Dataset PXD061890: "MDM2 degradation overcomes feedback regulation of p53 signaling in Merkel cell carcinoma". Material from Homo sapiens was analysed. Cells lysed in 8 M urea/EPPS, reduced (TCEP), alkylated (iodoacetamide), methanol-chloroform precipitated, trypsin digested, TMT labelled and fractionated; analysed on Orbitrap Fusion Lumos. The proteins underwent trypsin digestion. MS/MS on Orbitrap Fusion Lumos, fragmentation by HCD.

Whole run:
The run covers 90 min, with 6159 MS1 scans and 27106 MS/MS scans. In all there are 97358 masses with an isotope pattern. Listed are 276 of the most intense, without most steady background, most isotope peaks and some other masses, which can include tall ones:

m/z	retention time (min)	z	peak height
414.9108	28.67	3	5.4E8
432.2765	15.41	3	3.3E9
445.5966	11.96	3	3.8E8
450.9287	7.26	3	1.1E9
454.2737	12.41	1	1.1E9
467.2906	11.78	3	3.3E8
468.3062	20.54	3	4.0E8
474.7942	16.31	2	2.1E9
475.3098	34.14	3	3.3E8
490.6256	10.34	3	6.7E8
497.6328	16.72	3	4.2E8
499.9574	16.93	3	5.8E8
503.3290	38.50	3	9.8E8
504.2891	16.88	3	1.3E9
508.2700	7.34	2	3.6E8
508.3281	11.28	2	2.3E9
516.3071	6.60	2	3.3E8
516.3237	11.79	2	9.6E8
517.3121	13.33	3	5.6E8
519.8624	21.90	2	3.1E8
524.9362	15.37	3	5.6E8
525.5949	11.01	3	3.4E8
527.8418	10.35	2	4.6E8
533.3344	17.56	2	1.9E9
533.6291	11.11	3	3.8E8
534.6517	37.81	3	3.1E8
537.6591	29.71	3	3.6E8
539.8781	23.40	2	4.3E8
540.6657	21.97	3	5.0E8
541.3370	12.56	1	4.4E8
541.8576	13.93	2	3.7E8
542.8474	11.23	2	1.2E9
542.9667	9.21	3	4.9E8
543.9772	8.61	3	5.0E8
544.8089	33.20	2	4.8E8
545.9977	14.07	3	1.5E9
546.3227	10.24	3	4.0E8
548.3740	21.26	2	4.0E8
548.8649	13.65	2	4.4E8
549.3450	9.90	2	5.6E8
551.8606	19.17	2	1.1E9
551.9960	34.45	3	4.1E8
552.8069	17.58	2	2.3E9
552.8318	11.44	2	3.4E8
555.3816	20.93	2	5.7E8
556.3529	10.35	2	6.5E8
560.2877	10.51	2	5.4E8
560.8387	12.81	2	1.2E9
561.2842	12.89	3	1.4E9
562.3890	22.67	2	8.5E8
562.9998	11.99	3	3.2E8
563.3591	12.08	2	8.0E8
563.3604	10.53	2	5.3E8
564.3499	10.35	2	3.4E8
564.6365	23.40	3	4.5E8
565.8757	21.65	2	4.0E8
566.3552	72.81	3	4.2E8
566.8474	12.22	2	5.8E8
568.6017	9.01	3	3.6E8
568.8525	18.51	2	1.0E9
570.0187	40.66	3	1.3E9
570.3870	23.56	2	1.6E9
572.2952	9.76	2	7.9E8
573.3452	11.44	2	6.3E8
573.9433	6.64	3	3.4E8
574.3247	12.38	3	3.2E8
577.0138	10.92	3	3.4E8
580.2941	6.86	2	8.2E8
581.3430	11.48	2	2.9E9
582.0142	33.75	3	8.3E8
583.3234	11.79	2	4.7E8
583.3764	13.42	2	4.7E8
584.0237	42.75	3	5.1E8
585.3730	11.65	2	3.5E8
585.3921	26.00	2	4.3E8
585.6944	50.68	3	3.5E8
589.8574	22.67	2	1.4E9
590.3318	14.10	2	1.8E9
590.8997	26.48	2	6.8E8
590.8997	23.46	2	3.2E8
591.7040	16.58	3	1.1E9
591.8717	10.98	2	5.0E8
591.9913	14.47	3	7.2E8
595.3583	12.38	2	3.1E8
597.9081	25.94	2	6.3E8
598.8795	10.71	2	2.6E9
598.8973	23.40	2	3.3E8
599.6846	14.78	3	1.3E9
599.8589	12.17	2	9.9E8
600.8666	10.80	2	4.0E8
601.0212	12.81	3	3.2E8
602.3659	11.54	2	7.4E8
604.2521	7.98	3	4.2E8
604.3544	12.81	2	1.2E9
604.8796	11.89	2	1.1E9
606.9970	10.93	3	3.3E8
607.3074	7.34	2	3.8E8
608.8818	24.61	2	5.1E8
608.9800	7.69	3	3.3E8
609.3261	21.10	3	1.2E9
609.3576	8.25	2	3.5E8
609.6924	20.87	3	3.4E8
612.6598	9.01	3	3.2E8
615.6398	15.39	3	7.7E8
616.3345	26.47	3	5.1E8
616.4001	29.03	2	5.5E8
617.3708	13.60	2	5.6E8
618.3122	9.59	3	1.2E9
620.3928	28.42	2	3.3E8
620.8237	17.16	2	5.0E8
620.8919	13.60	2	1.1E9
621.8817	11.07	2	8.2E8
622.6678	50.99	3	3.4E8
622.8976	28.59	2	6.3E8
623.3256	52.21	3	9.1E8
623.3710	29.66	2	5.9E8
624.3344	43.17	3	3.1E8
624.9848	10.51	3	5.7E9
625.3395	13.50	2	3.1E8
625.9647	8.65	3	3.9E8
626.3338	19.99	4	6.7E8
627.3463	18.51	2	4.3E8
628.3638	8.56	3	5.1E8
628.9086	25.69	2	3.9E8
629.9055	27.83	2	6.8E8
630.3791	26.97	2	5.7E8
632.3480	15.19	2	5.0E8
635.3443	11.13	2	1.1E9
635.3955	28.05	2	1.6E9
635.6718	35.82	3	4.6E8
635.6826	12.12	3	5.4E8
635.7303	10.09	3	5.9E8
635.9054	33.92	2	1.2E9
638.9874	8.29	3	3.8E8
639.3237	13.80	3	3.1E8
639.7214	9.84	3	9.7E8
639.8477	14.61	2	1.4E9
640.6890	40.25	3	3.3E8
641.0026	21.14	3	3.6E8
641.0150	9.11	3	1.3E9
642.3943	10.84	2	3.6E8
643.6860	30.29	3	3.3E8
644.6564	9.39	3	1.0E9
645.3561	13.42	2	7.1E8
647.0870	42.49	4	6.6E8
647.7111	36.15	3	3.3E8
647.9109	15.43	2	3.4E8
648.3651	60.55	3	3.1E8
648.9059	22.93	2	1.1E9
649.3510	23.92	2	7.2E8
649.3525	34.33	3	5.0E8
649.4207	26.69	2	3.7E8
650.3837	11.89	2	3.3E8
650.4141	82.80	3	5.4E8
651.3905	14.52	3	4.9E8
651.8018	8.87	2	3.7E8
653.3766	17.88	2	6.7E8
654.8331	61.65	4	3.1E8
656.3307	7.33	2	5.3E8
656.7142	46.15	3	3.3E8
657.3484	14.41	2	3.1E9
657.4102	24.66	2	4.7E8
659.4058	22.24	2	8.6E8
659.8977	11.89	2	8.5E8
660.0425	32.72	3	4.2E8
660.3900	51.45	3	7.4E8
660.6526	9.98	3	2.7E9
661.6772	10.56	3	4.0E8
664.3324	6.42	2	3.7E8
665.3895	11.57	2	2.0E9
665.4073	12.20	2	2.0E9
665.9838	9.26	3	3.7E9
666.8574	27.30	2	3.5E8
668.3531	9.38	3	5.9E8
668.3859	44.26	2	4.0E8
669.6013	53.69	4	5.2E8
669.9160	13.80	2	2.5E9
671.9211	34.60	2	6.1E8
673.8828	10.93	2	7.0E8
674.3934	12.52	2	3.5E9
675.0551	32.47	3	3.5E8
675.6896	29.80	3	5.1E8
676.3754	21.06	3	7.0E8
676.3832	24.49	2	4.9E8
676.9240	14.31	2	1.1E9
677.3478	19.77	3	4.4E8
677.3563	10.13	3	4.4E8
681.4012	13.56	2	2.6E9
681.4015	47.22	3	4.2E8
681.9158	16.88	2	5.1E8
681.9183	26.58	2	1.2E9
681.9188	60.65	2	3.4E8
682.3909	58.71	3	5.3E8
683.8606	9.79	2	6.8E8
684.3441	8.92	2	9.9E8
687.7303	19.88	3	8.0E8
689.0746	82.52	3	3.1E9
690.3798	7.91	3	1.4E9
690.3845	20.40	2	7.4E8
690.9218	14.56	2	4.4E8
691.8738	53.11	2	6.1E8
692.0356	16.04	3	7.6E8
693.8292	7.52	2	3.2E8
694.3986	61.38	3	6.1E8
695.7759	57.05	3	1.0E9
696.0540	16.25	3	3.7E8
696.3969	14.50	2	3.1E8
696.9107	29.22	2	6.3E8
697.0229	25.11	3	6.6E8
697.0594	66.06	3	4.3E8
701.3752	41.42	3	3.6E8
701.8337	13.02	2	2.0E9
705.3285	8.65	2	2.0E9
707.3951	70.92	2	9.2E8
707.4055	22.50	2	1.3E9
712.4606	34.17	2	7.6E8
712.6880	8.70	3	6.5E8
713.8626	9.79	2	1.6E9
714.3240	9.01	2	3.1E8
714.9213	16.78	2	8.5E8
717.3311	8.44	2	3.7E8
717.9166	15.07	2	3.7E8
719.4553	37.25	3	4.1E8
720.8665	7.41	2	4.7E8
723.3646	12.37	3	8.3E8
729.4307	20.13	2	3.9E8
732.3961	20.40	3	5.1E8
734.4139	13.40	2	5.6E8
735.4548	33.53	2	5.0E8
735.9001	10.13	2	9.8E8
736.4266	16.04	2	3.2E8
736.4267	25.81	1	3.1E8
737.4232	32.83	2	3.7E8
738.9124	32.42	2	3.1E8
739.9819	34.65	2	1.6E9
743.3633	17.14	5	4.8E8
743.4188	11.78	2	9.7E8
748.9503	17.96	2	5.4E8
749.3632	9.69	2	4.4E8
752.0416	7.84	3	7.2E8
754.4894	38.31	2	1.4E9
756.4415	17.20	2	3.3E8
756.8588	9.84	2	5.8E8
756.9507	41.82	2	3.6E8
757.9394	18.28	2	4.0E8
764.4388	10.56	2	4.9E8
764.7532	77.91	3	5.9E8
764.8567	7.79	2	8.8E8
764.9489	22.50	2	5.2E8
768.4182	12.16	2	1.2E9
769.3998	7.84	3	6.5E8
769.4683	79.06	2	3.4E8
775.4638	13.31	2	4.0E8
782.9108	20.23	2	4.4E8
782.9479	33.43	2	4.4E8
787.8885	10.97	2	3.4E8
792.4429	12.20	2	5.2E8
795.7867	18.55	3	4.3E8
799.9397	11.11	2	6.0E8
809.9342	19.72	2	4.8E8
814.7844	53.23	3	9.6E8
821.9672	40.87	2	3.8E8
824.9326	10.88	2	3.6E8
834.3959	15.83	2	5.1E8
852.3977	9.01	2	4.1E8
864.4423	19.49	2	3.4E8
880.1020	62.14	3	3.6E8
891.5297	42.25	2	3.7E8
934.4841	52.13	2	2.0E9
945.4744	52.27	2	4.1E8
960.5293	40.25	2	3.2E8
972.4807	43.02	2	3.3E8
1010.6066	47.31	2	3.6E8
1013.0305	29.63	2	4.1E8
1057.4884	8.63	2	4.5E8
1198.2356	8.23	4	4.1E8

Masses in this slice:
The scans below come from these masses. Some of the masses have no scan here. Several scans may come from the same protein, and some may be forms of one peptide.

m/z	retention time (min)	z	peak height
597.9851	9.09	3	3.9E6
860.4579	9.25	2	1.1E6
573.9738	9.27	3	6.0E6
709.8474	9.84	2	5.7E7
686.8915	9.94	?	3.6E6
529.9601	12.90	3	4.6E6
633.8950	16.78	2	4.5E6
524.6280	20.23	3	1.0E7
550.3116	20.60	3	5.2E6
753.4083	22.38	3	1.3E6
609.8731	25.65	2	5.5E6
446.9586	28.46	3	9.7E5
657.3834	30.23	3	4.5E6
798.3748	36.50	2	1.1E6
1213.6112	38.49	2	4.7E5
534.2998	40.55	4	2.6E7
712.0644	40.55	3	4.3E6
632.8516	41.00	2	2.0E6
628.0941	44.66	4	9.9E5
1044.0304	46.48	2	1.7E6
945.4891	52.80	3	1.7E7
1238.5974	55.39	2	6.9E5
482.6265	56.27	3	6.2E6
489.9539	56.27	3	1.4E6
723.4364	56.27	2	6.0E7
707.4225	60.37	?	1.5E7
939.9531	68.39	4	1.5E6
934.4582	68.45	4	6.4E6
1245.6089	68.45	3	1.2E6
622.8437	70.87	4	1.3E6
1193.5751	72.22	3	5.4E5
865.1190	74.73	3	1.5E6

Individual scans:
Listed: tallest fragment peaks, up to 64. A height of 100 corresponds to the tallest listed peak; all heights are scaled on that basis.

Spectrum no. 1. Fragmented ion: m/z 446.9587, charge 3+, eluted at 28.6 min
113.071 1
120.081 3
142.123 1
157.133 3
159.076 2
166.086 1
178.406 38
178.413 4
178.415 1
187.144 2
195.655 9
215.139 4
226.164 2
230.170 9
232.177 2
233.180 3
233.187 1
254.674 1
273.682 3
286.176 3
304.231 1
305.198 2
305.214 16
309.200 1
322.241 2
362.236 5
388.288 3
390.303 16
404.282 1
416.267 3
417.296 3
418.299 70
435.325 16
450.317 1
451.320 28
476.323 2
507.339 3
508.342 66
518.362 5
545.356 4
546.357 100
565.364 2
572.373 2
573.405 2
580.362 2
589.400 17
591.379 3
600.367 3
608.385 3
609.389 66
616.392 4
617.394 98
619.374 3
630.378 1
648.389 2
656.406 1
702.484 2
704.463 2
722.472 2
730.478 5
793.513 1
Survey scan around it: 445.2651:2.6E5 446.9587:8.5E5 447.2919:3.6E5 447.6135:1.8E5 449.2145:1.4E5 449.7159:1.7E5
Identified fragments: y1 +K(+304.21) (451.320); y1^2+ (226.164); y2 +G (508.342); y2^2+ (254.674); y3 +T (609.389); y3^2+ (305.198); y4 +I (722.472); y5 +A (793.513); b1 +(+304.21)-I (418.299); b2 +Q (546.357); b3 +A (617.394); b4 +I (730.478); y3-18 (591.379); y4-18 (704.463); b3-17 (600.367); a1 (390.303); a2 (518.362); a3 (589.400); a4 (702.484); int TG (159.076); int IT-28 (187.144); int IT (215.139); int AIT (286.176); tag ion (305.214)
Peptide call: (+304.21)-IQAITGK(+304.21) (85%) / (+304.21)-LQALTGK(+304.21) (10%)
The sequence fits with Ile and with Leu.
Source protein: Bromodomain adjacent to zinc finger domain protein 2A (BAZ2A, Q9UIF9) (or a close relative)

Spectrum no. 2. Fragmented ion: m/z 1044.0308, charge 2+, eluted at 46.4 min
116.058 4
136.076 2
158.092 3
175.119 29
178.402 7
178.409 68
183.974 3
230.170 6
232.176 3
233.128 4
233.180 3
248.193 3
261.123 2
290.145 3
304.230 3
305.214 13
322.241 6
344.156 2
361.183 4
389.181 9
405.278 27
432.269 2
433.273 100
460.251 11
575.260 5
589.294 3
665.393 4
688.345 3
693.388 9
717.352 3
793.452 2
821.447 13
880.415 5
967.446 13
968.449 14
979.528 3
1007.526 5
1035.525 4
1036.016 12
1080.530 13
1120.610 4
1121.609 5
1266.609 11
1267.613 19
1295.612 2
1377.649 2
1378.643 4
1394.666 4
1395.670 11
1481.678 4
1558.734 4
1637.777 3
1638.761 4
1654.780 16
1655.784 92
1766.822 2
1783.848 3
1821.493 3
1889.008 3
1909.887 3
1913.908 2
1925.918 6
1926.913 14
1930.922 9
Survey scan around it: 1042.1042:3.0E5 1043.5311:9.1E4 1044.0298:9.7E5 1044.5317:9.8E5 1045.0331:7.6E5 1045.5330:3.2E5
Identified fragments: y1 +R (175.119); y2 +D (290.145); y3 +A (361.183); y4 +V (460.251); y5 +E (589.294); y6 +Q (717.352); y7 +Y (880.415); y8 +S (967.446); y9 +L (1080.530); y10 +W (1266.609); y11 +Q (1394.666); y13 +PY (1654.780); b1 +(+304.21)-Q (433.273); b3 +PY (693.388); b4 +Q (821.447); b5 +W (1007.526); b6 +L (1120.610); y1-17 (158.092); y3-17 (344.156); y11-17 (1377.649); a1 (405.278); a3 (665.393); a4 (793.452); a5 (979.528); int PY-28 (233.128); int PY (261.123); int PYQ (389.181); int PYQW (575.260); int PYQWL (688.345); imm Y (136.076); tag ion (305.214); y8 isotope (968.449); b6 isotope (1121.609)
Peptide call: (+304.21)-QPYQWLSYQEVADR (99%)
Source protein: Long-chain-fatty-acid--CoA ligase 6 (ACSL6, Q9UKU0)

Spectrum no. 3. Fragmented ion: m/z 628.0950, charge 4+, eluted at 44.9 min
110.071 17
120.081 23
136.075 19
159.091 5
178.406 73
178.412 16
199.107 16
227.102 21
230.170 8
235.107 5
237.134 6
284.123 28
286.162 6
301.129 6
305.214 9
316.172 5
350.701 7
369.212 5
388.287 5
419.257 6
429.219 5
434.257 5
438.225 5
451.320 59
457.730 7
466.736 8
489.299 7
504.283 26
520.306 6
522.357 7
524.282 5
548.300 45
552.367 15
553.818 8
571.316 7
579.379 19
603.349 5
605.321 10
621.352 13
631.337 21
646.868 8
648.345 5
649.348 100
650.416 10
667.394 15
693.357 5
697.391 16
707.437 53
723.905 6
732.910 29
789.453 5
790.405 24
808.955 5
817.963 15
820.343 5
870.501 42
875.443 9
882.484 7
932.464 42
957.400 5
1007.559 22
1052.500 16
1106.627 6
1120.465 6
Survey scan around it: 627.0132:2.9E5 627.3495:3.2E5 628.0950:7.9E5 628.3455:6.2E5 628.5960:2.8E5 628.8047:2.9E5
Identified fragments: y1 +K(+304.21) (451.320); y2 +A (522.357); y3 +G (579.379); y4 +A (650.416); y5 +G (707.437); y6 +Y (870.501); y7 +H (1007.559); y7^2+ (504.283); y8 +V (1106.627); y8^2+ (553.818); y9^2+ +V (603.349); y10^2+ +S (646.868); y11^2+ +T (697.391); y12^2+ +A (732.910); y13^2+ +L (789.453); y14^2+ +G (817.963); y15^2+ +E (882.484); b2 +(+304.21)-GG (419.257); b3 +E (548.300); b4 +T (649.348); b6 +PE (875.443); b7 +G (932.464); y12-18^2+ (723.905); y14-18^2+ (808.955); b4-18 (631.337); a3 (520.306); a4 (621.352); int TP (199.107); int PE (227.102); int VH (237.134); int PEG (284.123); int HY (301.129); imm H (110.071); imm Y (136.075); tag ion (305.214)
Peptide call: (+304.21)-GGETPEGLATSVVHYGAGAK(+304.21) (99%)
Source protein: Proline-rich protein 12 (PRR12, Q9ULL5)

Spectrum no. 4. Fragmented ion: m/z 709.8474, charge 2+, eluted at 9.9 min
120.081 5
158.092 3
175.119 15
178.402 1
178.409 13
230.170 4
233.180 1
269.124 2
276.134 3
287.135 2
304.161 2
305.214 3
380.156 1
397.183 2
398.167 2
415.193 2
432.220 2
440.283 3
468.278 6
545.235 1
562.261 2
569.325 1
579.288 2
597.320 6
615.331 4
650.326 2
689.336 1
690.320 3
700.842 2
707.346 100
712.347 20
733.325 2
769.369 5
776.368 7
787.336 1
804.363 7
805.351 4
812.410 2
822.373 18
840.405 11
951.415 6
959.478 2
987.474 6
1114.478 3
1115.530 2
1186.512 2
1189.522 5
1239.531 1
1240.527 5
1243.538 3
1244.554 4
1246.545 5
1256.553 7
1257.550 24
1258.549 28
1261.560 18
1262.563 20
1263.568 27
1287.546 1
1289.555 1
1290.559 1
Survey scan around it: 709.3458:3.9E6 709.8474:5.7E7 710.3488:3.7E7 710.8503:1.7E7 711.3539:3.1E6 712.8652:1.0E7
Identified fragments: y1 +R (175.119); y2 +E (304.161); y3 +Q (432.220); y4 +F (579.288); y5 +A (650.326); y6 +G (707.346); y7 +N(+0.98) (822.373); y8 +E (951.415); b1 +(+304.21)-Y (468.278); b2 +E (597.320); b3 +N(+0.98) (712.347); b4 +G (769.369); b5 +A (840.405); b6 +F (987.474); b7 +Q (1115.530); y1-17 (158.092); y2-17 (287.135); y3-17 (415.193); y4-17 (562.261); y6-18 (689.336); y6-17 (690.320); y7-18 (804.363); y7-17 (805.351); a1 (440.283); a2 (569.325); a5 (812.410); a6 (959.478); prec-18^2+ (700.842); int FQ (276.134); imm F (120.081); tag ion (305.214)
Peptide call: (+304.21)-YEN(+0.98)GAFQER (99%)
Source protein: Thymidylate kinase (DTYMK, P23919)

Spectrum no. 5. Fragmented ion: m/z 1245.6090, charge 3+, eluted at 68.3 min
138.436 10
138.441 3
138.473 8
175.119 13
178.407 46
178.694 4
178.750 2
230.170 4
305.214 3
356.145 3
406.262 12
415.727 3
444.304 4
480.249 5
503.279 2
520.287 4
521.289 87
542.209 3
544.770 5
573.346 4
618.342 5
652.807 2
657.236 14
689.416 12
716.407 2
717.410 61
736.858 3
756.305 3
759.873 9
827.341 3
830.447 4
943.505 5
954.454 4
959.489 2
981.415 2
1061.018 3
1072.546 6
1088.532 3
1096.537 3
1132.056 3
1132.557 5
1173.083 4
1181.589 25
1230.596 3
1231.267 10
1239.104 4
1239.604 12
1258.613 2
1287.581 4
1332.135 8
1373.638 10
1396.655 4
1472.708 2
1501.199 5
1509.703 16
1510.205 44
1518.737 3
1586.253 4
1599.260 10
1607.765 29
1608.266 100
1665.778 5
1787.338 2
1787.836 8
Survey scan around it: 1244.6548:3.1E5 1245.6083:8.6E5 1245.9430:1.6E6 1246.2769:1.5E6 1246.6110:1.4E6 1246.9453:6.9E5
Identified fragments: y1 +R (175.119); y3 +LR (444.304); y4 +E (573.346); y6 +QE (830.447); y6^2+ (415.727); y7 +E (959.489); y7^2+ (480.249); y8 +E (1088.532); y8^2+ (544.770); y10^2+ +SE (652.807); y12 +TL (1518.737); y12^2+ (759.873); y18^2+ (1061.018); y19^2+ +A (1096.537); y20^2+ +A (1132.056); y21^2+ +V (1181.589); y22^2+ +D (1239.104); y24^2+ +GE (1332.135); y25^2+ +E (1396.655); y27^2+ +PE (1509.703); y29^2+ +PV (1607.765); b1 +(+304.21)-T (406.262); b2 +D (521.289); b3 +P (618.342); b4 +V (717.410); b6 +PE (943.505); b7 +E (1072.546); b9 +GE (1258.613); b10 +D (1373.638); b11 +V (1472.708); y10-17 (1287.581); y21-17^2+ (1173.083); y22-17^2+ (1230.596); y27-17^2+ (1501.199); y29-17^2+ (1599.260); b2-18 (503.279); a4 (689.416); prec-18^3+ (1239.604); int PEE (356.145); int PEEGE (542.209); int PEEGED (657.236); tag ion (305.214); y20^2+ isotope (1132.557); y27^2+ isotope (1510.205); y29^2+ isotope (1608.266)
Peptide call: (+304.21)-TDPVPEEGEDVAATISATETLSEEEQEELRR (99%)
Source protein: Tumor protein D52 (TPD52, P55327)

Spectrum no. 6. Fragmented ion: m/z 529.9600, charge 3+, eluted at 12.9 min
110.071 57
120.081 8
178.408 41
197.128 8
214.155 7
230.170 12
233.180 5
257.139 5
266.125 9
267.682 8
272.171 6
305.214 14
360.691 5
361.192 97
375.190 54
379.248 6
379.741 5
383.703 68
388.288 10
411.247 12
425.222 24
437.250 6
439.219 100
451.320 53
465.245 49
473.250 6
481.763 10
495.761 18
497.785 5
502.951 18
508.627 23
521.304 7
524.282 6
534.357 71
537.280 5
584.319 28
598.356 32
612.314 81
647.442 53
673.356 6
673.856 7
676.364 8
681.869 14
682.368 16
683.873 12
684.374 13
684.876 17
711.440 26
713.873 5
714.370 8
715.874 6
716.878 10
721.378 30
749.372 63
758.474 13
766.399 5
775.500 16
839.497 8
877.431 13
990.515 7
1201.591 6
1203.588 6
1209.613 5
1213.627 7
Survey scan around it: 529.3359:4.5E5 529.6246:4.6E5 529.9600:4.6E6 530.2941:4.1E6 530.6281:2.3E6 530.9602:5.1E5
Identified fragments: y1 +K(+304.21) (451.320); y2 +M(+15.99) (598.356); y3 +L (711.440); y4 +Q (839.497); b1 +(+304.21)-C(+57.02) (465.245); b2 +F (612.314); b3 +H (749.372); b3^2+ (375.190); b4 +Q (877.431); b4^2+ (439.219); b5 +L (990.515); b5^2+ (495.761); y2-64 (534.357); y3-64 (647.442); y4-64 (775.500); a1 (437.250); a2 (584.319); a3 (721.378); prec-64^3+ (508.627); prec-17^3+ (524.282); int HQ (266.125); imm H (110.071); imm F (120.081); tag ion (305.214)
Peptide call: (+304.21)-C(+57.02)FHQLM(+15.99)K(+304.21) (99%)
Source protein: Thymidylate kinase (DTYMK, P23919)

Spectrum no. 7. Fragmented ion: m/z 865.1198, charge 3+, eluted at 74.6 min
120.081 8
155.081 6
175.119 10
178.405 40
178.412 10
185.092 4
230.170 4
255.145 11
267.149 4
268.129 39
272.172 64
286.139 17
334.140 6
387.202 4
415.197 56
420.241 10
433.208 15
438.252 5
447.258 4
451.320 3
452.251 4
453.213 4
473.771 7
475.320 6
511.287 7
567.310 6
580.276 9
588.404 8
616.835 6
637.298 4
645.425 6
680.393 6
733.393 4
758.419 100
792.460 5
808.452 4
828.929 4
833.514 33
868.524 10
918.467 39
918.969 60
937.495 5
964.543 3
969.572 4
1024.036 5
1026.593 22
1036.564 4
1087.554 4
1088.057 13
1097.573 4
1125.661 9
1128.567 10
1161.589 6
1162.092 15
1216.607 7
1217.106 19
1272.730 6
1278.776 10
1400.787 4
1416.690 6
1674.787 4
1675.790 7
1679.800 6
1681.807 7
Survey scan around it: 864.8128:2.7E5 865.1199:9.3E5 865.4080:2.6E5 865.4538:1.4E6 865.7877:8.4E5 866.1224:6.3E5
Identified fragments: y1 +R (175.119); y2 +P (272.172); y6 (758.419); y10 (1128.567); y14^2+ (828.929); y18^2+ (1087.554); b1 +(+304.21)-D (420.241); b2 +F (567.310); b3 +L (680.393); b4 +Q (808.452); b5 +E (937.495); b6 +V (1036.564); b9^2+ +C(+57.02)LR (733.393); b13^2+ (918.467); b17^2+ (1161.589); y2-17 (255.145); b16-18^2+ (1088.057); imm F (120.081); b13^2+ isotope (918.969); b17^2+ isotope (1162.092)
Peptide call: (+304.21)-DFLQEVC(+57.02)LRPSADPIFEPR (99%)
Source protein: Bromodomain adjacent to zinc finger domain protein 2A (BAZ2A, Q9UIF9)

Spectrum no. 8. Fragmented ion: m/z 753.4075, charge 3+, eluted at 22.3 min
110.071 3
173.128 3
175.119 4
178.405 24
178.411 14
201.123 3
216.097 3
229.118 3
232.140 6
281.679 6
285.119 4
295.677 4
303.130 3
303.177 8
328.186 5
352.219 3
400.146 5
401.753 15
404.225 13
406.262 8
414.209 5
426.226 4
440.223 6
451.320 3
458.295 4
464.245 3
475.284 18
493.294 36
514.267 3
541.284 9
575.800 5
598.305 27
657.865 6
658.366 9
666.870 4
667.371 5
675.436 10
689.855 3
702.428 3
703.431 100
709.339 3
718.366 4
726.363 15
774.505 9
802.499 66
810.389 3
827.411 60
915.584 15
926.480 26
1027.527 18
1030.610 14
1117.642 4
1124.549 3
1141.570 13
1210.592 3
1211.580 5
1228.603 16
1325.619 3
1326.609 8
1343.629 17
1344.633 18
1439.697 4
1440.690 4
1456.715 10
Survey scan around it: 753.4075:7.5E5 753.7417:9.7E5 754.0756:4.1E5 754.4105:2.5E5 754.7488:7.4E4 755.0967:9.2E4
Identified fragments: y1 +R (175.119); y2 +G (232.140); y3 +A (303.177); y4 +T (404.225); y5 +H (541.284); y6 +G (598.305); y7 +Q (726.363); y8 +T (827.411); y8^2+ (414.209); y9 +V (926.480); y10 +T (1027.527); y10^2+ (514.267); y11 +N (1141.570); y12 +S (1228.603); y13 +D (1343.629); y14 +L (1456.715); b1 +(+304.21)-T (406.262); b2 +S (493.294); b4 +PL (703.431); b5 +V (802.499); b6 +L (915.584); b7 +D (1030.610); b8 +S (1117.642); y7-17 (709.339); y8-17 (810.389); y11-17 (1124.549); y12-18 (1210.592); y12-17 (1211.580); y13-18 (1325.619); y13-17 (1326.609); y14-17 (1439.697); b2-18 (475.284); a4 (675.436); a5 (774.505); int TV-28 (173.128); int TV (201.123); int NT (216.097); int LD (229.118); int SNT-18 (285.119); int SNT (303.130); int VLD (328.186); imm H (110.071); y13 isotope (1344.633); y14-17 isotope (1440.690)
Peptide call: (+304.21)-TSPLVLDSNTVTQGHTAGR (99%)
Source protein: Transmembrane protein 131 (TMEM131, Q92545)

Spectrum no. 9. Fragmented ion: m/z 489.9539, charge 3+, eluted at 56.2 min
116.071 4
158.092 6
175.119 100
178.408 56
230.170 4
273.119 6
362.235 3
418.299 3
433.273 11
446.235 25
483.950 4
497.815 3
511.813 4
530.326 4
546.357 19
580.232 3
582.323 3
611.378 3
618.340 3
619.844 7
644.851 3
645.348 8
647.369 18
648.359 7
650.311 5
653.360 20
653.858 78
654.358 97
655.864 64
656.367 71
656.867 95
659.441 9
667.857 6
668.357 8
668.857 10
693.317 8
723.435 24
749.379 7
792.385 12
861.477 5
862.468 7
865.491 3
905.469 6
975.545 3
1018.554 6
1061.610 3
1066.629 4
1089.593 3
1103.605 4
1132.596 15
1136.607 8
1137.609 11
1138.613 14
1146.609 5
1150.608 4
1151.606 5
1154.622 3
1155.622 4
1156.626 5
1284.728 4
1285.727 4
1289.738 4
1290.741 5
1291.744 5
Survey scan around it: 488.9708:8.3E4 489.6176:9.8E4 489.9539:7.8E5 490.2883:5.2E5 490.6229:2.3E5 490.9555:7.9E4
Identified fragments: y1 +R (175.119); y4 +GVD (446.235); b1 +(+304.21)-G (362.235); b2 +A (433.273); b3 +L (546.357); b4 +I (659.441); y1-17 (158.092); y2-17 (273.119); y5-17 (580.232); y6-17 (693.317); y7-17 (792.385); y8-17 (905.469); y9-17 (1018.554); y10-17 (1089.593); prec-18^3+ (483.950)
Peptide call: (+304.21)-GALIVLEGVDR and a sodium ion in place of a proton (+21.982 Da), position not fixed by the fragments (90%)
Source protein: Thymidylate kinase (DTYMK, P23919)

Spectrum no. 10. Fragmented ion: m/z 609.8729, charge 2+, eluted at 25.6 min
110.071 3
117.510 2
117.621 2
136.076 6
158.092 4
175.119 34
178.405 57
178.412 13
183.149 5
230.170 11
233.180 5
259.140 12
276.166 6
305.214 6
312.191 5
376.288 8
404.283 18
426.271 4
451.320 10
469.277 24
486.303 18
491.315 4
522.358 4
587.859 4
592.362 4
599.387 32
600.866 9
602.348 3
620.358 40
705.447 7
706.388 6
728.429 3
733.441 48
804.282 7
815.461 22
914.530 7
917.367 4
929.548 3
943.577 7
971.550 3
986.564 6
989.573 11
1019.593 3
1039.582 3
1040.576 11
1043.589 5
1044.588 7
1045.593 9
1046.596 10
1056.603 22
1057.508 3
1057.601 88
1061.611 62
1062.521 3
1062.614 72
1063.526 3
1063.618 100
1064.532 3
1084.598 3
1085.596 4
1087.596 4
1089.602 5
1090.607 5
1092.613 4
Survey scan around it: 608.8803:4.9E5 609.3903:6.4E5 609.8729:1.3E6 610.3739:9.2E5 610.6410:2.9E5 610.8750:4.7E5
Identified fragments: y1 +R (175.119); y2 +T (276.166); y4 +PL (486.303); y5 +I (599.387); y6 +E (728.429); y7 +S (815.461); b1 +(+304.21)-V (404.283); b2 +S (491.315); b3 +E (620.358); b4 +I (733.441); b6 +PL (943.577); y1-17 (158.092); y2-17 (259.140); y4-17 (469.277); b3-18 (602.348); a1 (376.288); a3 (592.362); a4 (705.447); prec-18^2+ (600.866); int PLT (312.191); tag ion (305.214)
Peptide call: (+304.21)-VSEIPLTR (99%)
Source protein: Bromodomain adjacent to zinc finger domain protein 2A (BAZ2A, Q9UIF9)

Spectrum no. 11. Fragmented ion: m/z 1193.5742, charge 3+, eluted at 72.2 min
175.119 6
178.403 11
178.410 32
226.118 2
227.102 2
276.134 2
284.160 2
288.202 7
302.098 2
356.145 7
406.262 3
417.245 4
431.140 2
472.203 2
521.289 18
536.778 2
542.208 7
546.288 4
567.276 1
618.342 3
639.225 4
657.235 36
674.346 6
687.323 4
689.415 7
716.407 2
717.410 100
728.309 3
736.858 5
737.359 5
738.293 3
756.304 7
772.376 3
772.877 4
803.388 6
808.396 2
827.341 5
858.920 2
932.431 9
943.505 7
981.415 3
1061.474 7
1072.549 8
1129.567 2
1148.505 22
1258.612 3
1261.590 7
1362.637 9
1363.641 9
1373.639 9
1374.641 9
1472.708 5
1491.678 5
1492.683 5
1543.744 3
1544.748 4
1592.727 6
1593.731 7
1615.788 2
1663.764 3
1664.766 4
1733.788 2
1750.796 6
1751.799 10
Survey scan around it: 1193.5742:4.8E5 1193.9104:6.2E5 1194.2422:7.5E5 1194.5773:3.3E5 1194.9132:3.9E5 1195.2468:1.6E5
Relative to scan 5, the neutral mass is about 156.10 Da lighter. Shared peaks include scan 5's b3, b4, b6, b7, b9, b10, b11 and y1. Shifted by that mass: scan 5's y3 to 288.202 (y2 here), y4 to 417.245 (y3 here), y6 to 674.346 (y5 here), y7 to 803.388 (y6 here), y8 to 932.431 (y7 here).
Identified fragments: y1 +R (175.119); y2 +L (288.202); y3 +E (417.245); y4 +E (546.288); y5 +Q (674.346); y6 +E (803.388); y7 +E (932.431); y8 +E (1061.474); y9 +S (1148.505); y10 +L (1261.590); y11 +T (1362.637); y12 +E (1491.678); y13 +T (1592.727); y14 +A (1663.764); y15 +S (1750.796); b1 +(+304.21)-T (406.262); b2 +D (521.289); b3 +P (618.342); b4 +V (717.410); b6 +PE (943.505); b7 +E (1072.549); b8 +G (1129.567); b9 +E (1258.612); b10 +D (1373.639); b11 +V (1472.708); b12 +A (1543.744); a4 (689.415); int PE (227.102); int GED (302.098); int PEE (356.145); int EGED (431.140); int PEEGE (542.208); int PEEGED (657.235); y11 isotope (1363.641); b10 isotope (1374.641); y12 isotope (1492.683); b12 isotope (1544.748); y13 isotope (1593.731); y14 isotope (1664.766); y15 isotope (1751.799)
Peptide call: (+304.21)-TDPVPEEGEDVAATISATETLSEEEQEELR (99%)
Source protein: Tumor protein D52 (TPD52, P55327)

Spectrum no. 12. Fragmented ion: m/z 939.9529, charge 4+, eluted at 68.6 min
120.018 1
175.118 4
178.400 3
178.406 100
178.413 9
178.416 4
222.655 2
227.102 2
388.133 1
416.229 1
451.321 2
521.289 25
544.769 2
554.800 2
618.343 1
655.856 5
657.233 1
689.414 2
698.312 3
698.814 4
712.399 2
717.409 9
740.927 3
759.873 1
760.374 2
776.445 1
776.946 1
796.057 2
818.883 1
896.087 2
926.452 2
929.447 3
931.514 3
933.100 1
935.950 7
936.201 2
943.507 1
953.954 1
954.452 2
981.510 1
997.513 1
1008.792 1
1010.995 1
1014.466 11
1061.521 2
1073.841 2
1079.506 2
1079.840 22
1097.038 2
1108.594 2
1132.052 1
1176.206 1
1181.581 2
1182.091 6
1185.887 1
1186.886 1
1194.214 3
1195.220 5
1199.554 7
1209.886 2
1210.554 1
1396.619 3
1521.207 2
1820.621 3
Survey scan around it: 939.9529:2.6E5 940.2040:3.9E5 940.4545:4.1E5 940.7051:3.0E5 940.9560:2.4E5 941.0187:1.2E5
Identified fragments: y1 +R (175.118); y3^2+ +LR (222.655); y8^2+ (544.769); y12^2+ (759.873); y16^2+ (953.954); y20^2+ (1132.052); y21^2+ +V (1181.581); y29^3+ (1079.506); b2 +(+304.21)-TD (521.289); b3 +P (618.343); b4 +V (717.409); b6 +PE (943.507); y9-18 (1199.554); a4 (689.414); y12^2+ isotope (760.374); y16^2+ isotope (954.452); y21^2+ isotope (1182.091)
Peptide call: (+304.21)-TDPVPEEGEDVAATISATETLSEEEQEELRR, carrying a sodium ion in place of a proton (+21.982 Da) at an undetermined site (40%)
Source protein: Tumor protein D52 (TPD52, P55327), if the peptide is right

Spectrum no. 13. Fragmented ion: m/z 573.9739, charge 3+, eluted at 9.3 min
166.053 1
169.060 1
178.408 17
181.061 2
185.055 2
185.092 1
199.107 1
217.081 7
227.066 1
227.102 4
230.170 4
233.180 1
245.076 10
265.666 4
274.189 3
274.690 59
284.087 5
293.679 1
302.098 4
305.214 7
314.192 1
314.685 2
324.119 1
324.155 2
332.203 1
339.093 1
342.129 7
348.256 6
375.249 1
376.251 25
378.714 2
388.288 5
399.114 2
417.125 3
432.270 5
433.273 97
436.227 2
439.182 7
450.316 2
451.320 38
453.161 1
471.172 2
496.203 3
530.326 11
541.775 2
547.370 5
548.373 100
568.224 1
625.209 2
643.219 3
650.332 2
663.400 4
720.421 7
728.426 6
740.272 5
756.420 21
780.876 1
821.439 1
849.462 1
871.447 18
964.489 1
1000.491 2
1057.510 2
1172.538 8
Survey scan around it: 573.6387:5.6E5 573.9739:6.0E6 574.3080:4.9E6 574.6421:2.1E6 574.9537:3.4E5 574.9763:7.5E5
Identified fragments: y1 +K(+304.21) (451.320); y2 +P (548.373); y2^2+ (274.690); y3 +D (663.400); y3^2+ (332.203); y4 +G (720.421); y5 +E (849.462); y6 +D (964.489); b1 +(+304.21)-A (376.251); b2 +G (433.273); b3 +P (530.326); b5 +PE (756.420); b6 +D (871.447); b7 +E (1000.491); b8 +G (1057.510); b9 +D (1172.538); a1 (348.256); a5 (728.426); int PE-28 (199.107); int ED-28 (217.081); int ED-18 (227.066); int PE (227.102); int ED (245.076); int DEG-18 (284.087); int DEG (302.098); int PED-18 (324.119); int PPE (324.155); int PED (342.129); int DEGD (417.125); int PPED (439.182); int PEDE (471.172); int PPEDE (568.224); int PEDEGD (643.219); tag ion (305.214)
Peptide call: (+304.21)-AGPPEDEGDPK(+304.21) (99%)
Source protein: Proline-rich protein 12 (PRR12, Q9ULL5)

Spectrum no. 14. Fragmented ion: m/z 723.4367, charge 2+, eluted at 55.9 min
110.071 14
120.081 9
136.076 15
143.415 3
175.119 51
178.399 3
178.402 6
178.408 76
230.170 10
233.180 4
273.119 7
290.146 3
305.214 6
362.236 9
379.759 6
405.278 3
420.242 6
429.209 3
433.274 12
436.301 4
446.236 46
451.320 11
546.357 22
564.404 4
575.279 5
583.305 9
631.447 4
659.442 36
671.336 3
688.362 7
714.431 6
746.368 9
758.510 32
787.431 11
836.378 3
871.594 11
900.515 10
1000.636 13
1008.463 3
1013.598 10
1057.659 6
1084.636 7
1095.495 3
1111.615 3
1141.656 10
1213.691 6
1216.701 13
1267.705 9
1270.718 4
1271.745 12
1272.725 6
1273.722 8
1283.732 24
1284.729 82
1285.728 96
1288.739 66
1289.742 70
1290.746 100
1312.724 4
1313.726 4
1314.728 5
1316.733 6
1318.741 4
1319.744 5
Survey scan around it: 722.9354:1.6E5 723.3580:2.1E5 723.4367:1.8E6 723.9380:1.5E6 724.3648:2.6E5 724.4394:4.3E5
Compared with scan 9, this peptide measures about 21.98 Da lighter. The peaks in common include that scan's b1, b2, b3, b4, y1 and y4.
Identified fragments: y1 +R (175.119); y2 +D (290.146); y4 +GV (446.236); y5 +E (575.279); y6 +L (688.362); y7 +V (787.431); y8 +I (900.515); y9 +L (1013.598); y10 +A (1084.636); b1 +(+304.21)-G (362.236); b2 +A (433.274); b3 +L (546.357); b4 +I (659.442); b5 +V (758.510); b6 +L (871.594); b7 +E (1000.636); b8 +G (1057.659); b10 +VD (1271.745); y2-17 (273.119); y4-17 (429.209); y6-17 (671.336); a2 (405.278); a4 (631.447); prec-18^2+ (714.431); tag ion (305.214)
Peptide call: (+304.21)-GALIVLEGVDR (99%)
Source protein: Thymidylate kinase (DTYMK, P23919)

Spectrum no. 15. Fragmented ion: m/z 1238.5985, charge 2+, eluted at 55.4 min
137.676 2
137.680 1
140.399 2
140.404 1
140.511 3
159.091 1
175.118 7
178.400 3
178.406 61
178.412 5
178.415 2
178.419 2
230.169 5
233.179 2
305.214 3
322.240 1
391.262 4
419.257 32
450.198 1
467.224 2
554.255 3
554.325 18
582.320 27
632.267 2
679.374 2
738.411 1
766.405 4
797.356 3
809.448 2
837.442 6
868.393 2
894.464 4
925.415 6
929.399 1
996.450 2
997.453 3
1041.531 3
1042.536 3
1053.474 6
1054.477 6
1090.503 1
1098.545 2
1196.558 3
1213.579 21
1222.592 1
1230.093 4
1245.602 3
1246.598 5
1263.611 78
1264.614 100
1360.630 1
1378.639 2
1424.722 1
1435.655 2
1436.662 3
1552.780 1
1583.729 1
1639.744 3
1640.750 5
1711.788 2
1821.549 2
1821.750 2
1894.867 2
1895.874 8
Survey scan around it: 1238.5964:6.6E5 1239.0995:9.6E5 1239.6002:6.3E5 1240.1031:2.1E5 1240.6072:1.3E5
Identified fragments: y1 +R (175.118); y3 +YE (467.224); y4 +S (554.255); y6 +GW (797.356); y7 +A (868.393); y8 +G (925.415); y9 +A (996.450); y10 +G (1053.474); y12 +PL (1263.611); y13 +D (1378.639); y14 +G (1435.655); y16 +GF (1639.744); y19 +PSA (1894.867); b1 +(+304.21)-N (419.257); b2 +Y (582.320); b3 +P (679.374); b4 +S (766.405); b5 +A (837.442); b6 +G (894.464); b7 +F (1041.531); b8 +G (1098.545); b9 +D (1213.579); y3-17 (450.198); y12-18 (1245.602); y13-18 (1360.630); b9-17 (1196.558); a1 (391.262); a2 (554.325); a4 (738.411); a5 (809.448); imm W (159.091); tag ion (305.214); y9 isotope (997.453); b7 isotope (1042.536); y10 isotope (1054.477); y12 isotope (1264.614); y16 isotope (1640.750)
Peptide call: (+304.21)-NYPSAGFGDPLGAGAGWSYER (99%)
Source protein: Proline-rich protein 12 (PRR12, Q9ULL5)

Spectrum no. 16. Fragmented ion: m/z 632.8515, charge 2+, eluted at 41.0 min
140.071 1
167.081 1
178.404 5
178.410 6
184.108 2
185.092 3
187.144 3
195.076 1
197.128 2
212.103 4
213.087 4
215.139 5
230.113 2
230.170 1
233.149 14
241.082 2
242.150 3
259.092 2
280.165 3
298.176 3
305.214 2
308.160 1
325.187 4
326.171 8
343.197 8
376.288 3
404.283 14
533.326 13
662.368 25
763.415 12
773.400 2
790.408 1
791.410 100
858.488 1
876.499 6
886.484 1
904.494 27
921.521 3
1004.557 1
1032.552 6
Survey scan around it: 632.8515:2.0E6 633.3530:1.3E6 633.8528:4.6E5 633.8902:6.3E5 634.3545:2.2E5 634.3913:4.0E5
Identified fragments: y2 +TL (233.149); b1 +(+304.21)-V (404.283); b2 +E (533.326); b3 +E (662.368); b4 +E (791.410); b5 +I (904.494); b6 +Q (1032.552); y2-18 (215.139); y3-18 (343.197); b4-18 (773.400); b5-18 (886.484); a1 (376.288); a4 (763.415); a5 (876.499); a6 (1004.557); int QT-18 (212.103); int QT (230.113); int EE-18 (241.082); int IQ (242.150); int EE (259.092); tag ion (305.214)
Peptide call: (+304.21)-VEEEIQTL (99%)
Source protein: Tumor protein D52 (TPD52, P55327)

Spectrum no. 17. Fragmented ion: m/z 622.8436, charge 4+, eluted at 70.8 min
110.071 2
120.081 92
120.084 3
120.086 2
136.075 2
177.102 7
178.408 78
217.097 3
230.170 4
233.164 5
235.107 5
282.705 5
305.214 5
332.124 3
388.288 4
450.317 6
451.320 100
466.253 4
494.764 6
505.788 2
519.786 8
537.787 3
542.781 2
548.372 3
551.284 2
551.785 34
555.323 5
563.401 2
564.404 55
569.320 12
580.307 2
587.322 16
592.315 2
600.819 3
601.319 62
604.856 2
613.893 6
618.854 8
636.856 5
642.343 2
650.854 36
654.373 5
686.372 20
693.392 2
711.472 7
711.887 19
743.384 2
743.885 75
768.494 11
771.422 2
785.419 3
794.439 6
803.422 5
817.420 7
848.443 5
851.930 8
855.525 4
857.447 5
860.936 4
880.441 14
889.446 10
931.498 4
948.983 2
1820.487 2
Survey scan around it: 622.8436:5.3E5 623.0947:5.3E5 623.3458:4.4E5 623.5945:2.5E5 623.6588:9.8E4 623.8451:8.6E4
Identified fragments: y1 +K(+304.21) (451.320); y2 +L (564.404); y2^2+ (282.705); y3 +F (711.472); y4 +G (768.494); y5 +S (855.525); b3 +(+304.21)-GAM(+15.99) (580.307); b4 +L (693.392); b5 +T (794.439); b6 +H (931.498); b6^2+ (466.253); b7^2+ +G (494.764); b8^2+ +N (551.785); b9^2+ +V (601.319); b10^2+ +V (650.854); b11^2+ +A (686.372); b12^2+ +D (743.885); b13^2+ +F (817.420); b14^2+ +S (860.936); b15^2+ +G (889.446); b8-18^2+ (542.781); b9-18^2+ (592.315); b10-17^2+ (642.343); b14-18^2+ (851.930); b15-18^2+ (880.441); int FS-18 (217.097); int FS (235.107); imm H (110.071); imm F (120.081); tag ion (305.214)
Peptide call: (+304.21)-GAM(+15.99)LTHGNVVADFSGFLK(+304.21) (99%)
Source protein: Long-chain-fatty-acid--CoA ligase 6 (ACSL6, Q9UKU0)

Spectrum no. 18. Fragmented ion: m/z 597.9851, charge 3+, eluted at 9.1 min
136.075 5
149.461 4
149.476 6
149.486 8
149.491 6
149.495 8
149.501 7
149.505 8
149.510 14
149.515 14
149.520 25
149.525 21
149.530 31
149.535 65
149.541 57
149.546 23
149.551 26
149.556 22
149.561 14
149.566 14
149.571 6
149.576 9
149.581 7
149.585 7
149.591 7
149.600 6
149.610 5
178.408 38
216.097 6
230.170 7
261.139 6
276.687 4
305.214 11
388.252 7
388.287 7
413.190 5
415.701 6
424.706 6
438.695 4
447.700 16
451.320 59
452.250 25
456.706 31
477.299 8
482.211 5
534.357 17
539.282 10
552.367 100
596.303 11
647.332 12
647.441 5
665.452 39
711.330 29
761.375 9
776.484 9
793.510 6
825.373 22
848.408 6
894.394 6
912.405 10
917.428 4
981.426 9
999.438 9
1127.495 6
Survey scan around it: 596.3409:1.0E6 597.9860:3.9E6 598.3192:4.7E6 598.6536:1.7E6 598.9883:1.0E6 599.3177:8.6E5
Identified fragments: y1 +K(+304.21) (451.320); y2 +T (552.367); y2^2+ (276.687); y3 +L (665.452); y4 +Q (793.510); b1 +(+304.21)-M(+15.99) (452.250); b2 +S (539.282); b3 +G (596.303); b4 +D (711.330); b5 +N (825.373); b6 +S (912.405); b7 +S (999.438); b8 +Q (1127.495); y2-18 (534.357); y3-18 (647.441); y4-17 (776.484); y4-18^2+ (388.252); b4-64 (647.332); b5-64 (761.375); b6-64 (848.408); b6-18 (894.394); b7-18 (981.426); tag ion (305.214)
Peptide call: (+304.21)-M(+15.99)SGDNSSQLTK(+304.21) (99%)
Source protein: CAP-Gly domain-containing linker protein 1 (CLIP1, P30622)

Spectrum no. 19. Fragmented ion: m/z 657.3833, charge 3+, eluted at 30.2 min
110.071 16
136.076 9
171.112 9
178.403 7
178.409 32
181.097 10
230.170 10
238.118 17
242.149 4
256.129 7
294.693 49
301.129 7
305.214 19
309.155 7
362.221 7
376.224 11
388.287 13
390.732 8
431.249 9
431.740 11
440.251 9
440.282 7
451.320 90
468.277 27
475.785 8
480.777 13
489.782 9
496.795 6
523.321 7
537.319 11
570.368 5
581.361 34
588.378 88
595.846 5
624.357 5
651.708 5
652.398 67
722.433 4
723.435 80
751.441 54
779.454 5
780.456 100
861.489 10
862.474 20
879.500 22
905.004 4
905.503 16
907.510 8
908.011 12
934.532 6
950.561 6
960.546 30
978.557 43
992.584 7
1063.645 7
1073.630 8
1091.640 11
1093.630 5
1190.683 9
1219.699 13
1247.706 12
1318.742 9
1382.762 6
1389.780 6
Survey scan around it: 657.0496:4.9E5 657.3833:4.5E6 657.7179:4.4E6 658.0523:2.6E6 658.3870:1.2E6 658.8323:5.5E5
Identified fragments: y1 +K(+304.21) (451.320); y2 +H (588.378); y2^2+ (294.693); y3 +Y (751.441); y3^2+ (376.224); y4 +Q (879.500); y4^2+ (440.251); y5 +I (992.584); y5^2+ (496.795); y6 +T (1093.630); y7 +P (1190.683); y7^2+ (595.846); y8 +G (1247.706); y8^2+ (624.357); y9 +A (1318.742); y10 +A (1389.780); b1 +(+304.21)-Y (468.277); b2 +L (581.361); b3 +A (652.398); b4 +A (723.435); b5 +G (780.456); b7 +PT (978.557); b8 +I (1091.640); b9 +Q (1219.699); b10 +Y (1382.762); y2-18 (570.368); y4-18 (861.489); y4-17 (862.474); y4-17^2+ (431.740); b7-18 (960.546); b8-18 (1073.630); a1 (440.282); a7 (950.561); a8 (1063.645); prec-17^3+ (651.708); int GPT-18 (238.118); int IQ (242.149); int GPT (256.129); int YH (301.129); imm H (110.071); imm Y (136.076); tag ion (305.214)
Peptide call: (+304.21)-YLAAGPTIQYHK(+304.21) (99%)
Source protein: Vang-like protein 2 (VANGL2, Q9ULK5)

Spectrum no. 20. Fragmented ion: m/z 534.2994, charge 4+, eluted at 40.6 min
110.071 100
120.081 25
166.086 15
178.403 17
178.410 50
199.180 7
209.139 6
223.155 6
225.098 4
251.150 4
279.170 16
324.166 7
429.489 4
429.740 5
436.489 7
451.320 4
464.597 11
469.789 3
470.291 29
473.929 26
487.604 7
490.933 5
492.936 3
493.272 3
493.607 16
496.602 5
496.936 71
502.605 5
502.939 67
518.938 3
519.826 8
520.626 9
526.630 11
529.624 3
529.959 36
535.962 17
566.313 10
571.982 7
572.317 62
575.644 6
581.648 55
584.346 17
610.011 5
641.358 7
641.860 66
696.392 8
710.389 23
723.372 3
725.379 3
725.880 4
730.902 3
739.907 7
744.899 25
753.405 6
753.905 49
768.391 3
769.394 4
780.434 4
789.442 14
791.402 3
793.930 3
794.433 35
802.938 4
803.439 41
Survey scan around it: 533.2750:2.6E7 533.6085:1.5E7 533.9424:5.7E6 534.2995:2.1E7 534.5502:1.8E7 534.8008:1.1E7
Identified fragments: y1 +F (166.086); y2 +L (279.170); b3^2+ +(+304.21)-K(+304.21)SD (470.291); b4^2+ +V (519.826); b5^2+ +E (584.346); b6^2+ +D (641.860); b7^2+ +H (710.389); b7^3+ (473.929); b8^2+ +S (753.905); b8^3+ (502.939); b9^2+ +V (803.439); b9^3+ (535.962); b10^3+ +H (581.648); b8-18^2+ (744.899); b9-18^2+ (794.433); int HL-28 (223.155); int HS (225.098); int HL (251.150); int HSV (324.166); imm H (110.071); imm F (120.081)
Peptide call: (+304.21)-K(+304.21)SDVEDHSVHLLF (99%)
Source protein: Thymidylate kinase (DTYMK, P23919)

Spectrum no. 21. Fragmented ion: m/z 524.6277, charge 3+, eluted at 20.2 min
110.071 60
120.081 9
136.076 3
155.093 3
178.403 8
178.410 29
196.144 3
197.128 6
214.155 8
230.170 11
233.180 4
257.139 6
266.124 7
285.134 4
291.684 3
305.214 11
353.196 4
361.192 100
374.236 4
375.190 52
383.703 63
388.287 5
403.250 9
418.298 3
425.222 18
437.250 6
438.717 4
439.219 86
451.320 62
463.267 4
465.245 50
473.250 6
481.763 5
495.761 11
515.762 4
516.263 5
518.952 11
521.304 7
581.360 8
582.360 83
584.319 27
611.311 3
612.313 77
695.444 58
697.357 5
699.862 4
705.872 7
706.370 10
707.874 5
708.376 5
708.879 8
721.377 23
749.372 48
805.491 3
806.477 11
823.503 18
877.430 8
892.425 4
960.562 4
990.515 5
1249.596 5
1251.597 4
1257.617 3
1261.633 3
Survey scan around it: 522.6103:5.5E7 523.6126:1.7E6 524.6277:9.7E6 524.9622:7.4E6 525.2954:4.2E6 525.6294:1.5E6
Against scan 6, this peptide measures about 16.00 Da lighter. Shared peaks include that scan's b2, b3, b3^2+, b4, b4^2+, b5, b5^2+ and y1. Moved by the same mass: that scan's y2 to 582.360, y3 to 695.444, y4 to 823.503.
Identified fragments: y1 +K(+304.21) (451.320); y2 +M (582.360); y2^2+ (291.684); y3 +L (695.444); y4 +Q (823.503); y5 +H (960.562); b1 +(+304.21)-C(+57.02) (465.245); b2 +F (612.313); b3 +H (749.372); b3^2+ (375.190); b4 +Q (877.430); b4^2+ (439.219); b5 +L (990.515); b5^2+ (495.761); y4-18 (805.491); y4-17 (806.477); a1 (437.250); a2 (584.319); a3 (721.377); prec-17^3+ (518.952); int FH-28 (257.139); int HQ (266.124); int FH (285.134); imm H (110.071); imm F (120.081); tag ion (305.214)
Peptide call: (+304.21)-C(+57.02)FHQLMK(+304.21) (99%)
Source protein: Thymidylate kinase (DTYMK, P23919)

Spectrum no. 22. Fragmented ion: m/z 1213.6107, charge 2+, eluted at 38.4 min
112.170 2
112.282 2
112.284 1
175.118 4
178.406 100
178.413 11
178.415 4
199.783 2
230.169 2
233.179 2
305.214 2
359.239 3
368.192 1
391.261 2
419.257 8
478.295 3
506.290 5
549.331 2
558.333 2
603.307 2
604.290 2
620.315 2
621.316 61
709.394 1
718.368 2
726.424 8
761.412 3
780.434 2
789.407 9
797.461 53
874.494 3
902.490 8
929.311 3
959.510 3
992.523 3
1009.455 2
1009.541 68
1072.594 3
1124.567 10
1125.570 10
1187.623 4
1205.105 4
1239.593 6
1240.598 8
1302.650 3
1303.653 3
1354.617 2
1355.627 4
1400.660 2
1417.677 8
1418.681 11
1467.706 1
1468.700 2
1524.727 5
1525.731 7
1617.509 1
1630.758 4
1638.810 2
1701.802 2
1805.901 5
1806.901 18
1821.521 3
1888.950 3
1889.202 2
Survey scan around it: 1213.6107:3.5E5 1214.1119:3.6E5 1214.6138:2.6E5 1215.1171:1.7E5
Identified fragments: y1 +R (175.118); y3 +LA (359.239); y5 +AQ (558.333); y7 +PA (726.424); y8 +A (797.461); y10 +PD (1009.541); y11 +D (1124.567); y12 +D (1239.593); y13 +D (1354.617); y14 +L (1467.706); y15 +G (1524.727); y18 +PAL (1805.901); b1 +(+304.21)-N (419.257); b2 +S (506.290); b3 +D (621.316); b4 +P (718.368); b5 +A (789.407); b6 +L (902.490); b7 +G (959.510); b8 +L (1072.594); b9 +D (1187.623); b10 +D (1302.650); b11 +D (1417.677); y7-17 (709.394); y8-17 (780.434); y10-17 (992.523); b3-18 (603.307); b3-17 (604.290); b11-17 (1400.660); a1 (391.261); a2 (478.295); a5 (761.412); a6 (874.494); prec-17^2+ (1205.105); int PAAQ (368.192); tag ion (305.214); y11 isotope (1125.570); y12 isotope (1240.598); b10 isotope (1303.653); b11 isotope (1418.681); y14 isotope (1468.700); y15 isotope (1525.731)
Peptide call: (+304.21)-NSDPALGLDDDPDAPAAQLAR (99%)
Source protein: ProSAAS (PCSK1N, Q9UHG2)

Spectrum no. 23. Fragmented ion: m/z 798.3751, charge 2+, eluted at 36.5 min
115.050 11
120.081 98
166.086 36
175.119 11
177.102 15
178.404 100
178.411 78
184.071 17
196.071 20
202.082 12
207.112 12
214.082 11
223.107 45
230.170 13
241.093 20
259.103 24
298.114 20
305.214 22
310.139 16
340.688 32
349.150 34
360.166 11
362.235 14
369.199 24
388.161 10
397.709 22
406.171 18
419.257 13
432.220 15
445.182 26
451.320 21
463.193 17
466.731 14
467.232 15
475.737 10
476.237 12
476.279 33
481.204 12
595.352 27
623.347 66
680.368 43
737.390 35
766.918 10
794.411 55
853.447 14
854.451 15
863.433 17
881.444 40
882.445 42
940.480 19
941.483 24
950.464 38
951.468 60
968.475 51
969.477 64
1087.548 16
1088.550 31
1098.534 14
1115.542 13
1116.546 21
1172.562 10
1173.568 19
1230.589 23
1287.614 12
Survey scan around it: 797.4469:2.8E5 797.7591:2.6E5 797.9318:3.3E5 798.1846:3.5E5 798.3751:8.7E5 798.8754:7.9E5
Identified fragments: y1 +F (166.086); y2 +G (223.107); y3 +S (310.139); y6 +GGG (481.204); b1 +(+304.21)-G (362.235); b2 +G (419.257); b3 +G (476.279); b4 +F (623.347); b5 +G (680.368); b6 +G (737.390); b7 +G (794.411); b8 +S (881.444); b9 +S (968.475); b10 +F (1115.542); b11 +G (1172.562); y4-18 (349.150); y5-18 (406.171); y6-18 (463.193); b8-18 (863.433); b9-18 (950.464); a4 (595.352); a8 (853.447); a9 (940.480); a10 (1087.548); int GG (115.050); int GGS-18 (184.071); int GGS (202.082); int GGGS (259.103); imm F (120.081); tag ion (305.214); a8 isotope (854.451); b8 isotope (882.445)
Peptide call: (+304.21)-GGGFGGGSSFGGGSGF (99%)
Source protein: Keratin, type II cytoskeletal 2 epidermal (KRT2, P35908) (or a close relative)

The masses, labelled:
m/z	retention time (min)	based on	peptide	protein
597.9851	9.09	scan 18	(+304.21)-M(+15.99)SGDNSSQLTK(+304.21)	CLIP1
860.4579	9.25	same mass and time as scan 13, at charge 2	(+304.21)-AGPPEDEGDPK(+304.21)	PRR12
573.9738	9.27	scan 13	(+304.21)-AGPPEDEGDPK(+304.21)	PRR12
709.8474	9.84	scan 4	(+304.21)-YEN(+0.98)GAFQER	DTYMK
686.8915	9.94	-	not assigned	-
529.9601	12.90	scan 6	(+304.21)-C(+57.02)FHQLM(+15.99)K(+304.21)	DTYMK
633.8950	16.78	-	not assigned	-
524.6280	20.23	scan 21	(+304.21)-C(+57.02)FHQLMK(+304.21)	DTYMK
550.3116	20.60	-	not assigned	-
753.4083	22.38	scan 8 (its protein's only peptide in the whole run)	(+304.21)-TSPLVLDSNTVTQGHTAGR	TMEM131 (rests on one peptide)
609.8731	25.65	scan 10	(+304.21)-VSEIPLTR	BAZ2A
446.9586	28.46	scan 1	(+304.21)-IQAITGK(+304.21)	BAZ2A (or a close relative)
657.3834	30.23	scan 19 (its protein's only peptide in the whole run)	(+304.21)-YLAAGPTIQYHK(+304.21)	VANGL2 (rests on one peptide)
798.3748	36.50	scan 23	(+304.21)-GGGFGGGSSFGGGSGF	KRT2 (or a close relative)
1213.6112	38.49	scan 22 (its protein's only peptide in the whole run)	(+304.21)-NSDPALGLDDDPDAPAAQLAR	PCSK1N (rests on one peptide)
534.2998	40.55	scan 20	(+304.21)-K(+304.21)SDVEDHSVHLLF	DTYMK
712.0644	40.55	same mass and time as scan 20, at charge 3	(+304.21)-K(+304.21)SDVEDHSVHLLF	DTYMK
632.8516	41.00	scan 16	(+304.21)-VEEEIQTL	TPD52
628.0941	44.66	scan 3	(+304.21)-GGETPEGLATSVVHYGAGAK(+304.21)	PRR12
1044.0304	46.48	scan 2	(+304.21)-QPYQWLSYQEVADR	ACSL6
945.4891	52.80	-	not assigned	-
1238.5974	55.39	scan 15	(+304.21)-NYPSAGFGDPLGAGAGWSYER	PRR12
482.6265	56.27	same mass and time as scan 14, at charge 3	(+304.21)-GALIVLEGVDR	DTYMK
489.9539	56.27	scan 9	(+304.21)-GALIVLEGVDR plus a sodium ion in place of a proton (+21.982 Da), site not determined	DTYMK
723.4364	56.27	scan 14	(+304.21)-GALIVLEGVDR	DTYMK
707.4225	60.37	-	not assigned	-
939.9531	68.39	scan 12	(+304.21)-TDPVPEEGEDVAATISATETLSEEEQEELRR with a sodium ion in place of a proton (+21.982 Da); the site is not settled (only a guess)	TPD52, if the peptide is right
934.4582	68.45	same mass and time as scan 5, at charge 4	(+304.21)-TDPVPEEGEDVAATISATETLSEEEQEELRR	TPD52
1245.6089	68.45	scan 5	(+304.21)-TDPVPEEGEDVAATISATETLSEEEQEELRR	TPD52
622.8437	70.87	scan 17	(+304.21)-GAM(+15.99)LTHGNVVADFSGFLK(+304.21)	ACSL6
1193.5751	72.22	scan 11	(+304.21)-TDPVPEEGEDVAATISATETLSEEEQEELR	TPD52
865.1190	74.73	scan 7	(+304.21)-DFLQEVC(+57.02)LRPSADPIFEPR	BAZ2A

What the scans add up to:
- Scans 1, 7 and 10: 3 peptides of Bromodomain adjacent to zinc finger domain protein 2A (BAZ2A, Q9UIF9). These scans cover residues 645-651, 927-934 and 1474-1492 of its 1905 residues. 1 of the peptides could also come from a close relative.
- Scans 2 and 17: 2 peptides of Long-chain-fatty-acid--CoA ligase 6 (ACSL6, Q9UKU0). These scans cover residues 116-129 and 285-302 of its 697 residues.
- Scans 3, 13 and 15: 3 peptides of Proline-rich protein 12 (PRR12, Q9ULL5). These scans cover residues 4-24, 735-754 and 965-975 of its 2036 residues.
- Scans 4, 6, 9, 14, 20 and 21: 4 peptides of Thymidylate kinase (DTYMK, P23919). These scans cover residues 6-16, 60-72, 151-159 and 163-169 of its 212 residues.
- Scans 5, 11 and 16: 3 peptides of Tumor protein D52 (TPD52, P55327). These scans cover residues 51-81 and 86-93 of its 224 residues. Scan 12 may belong here too.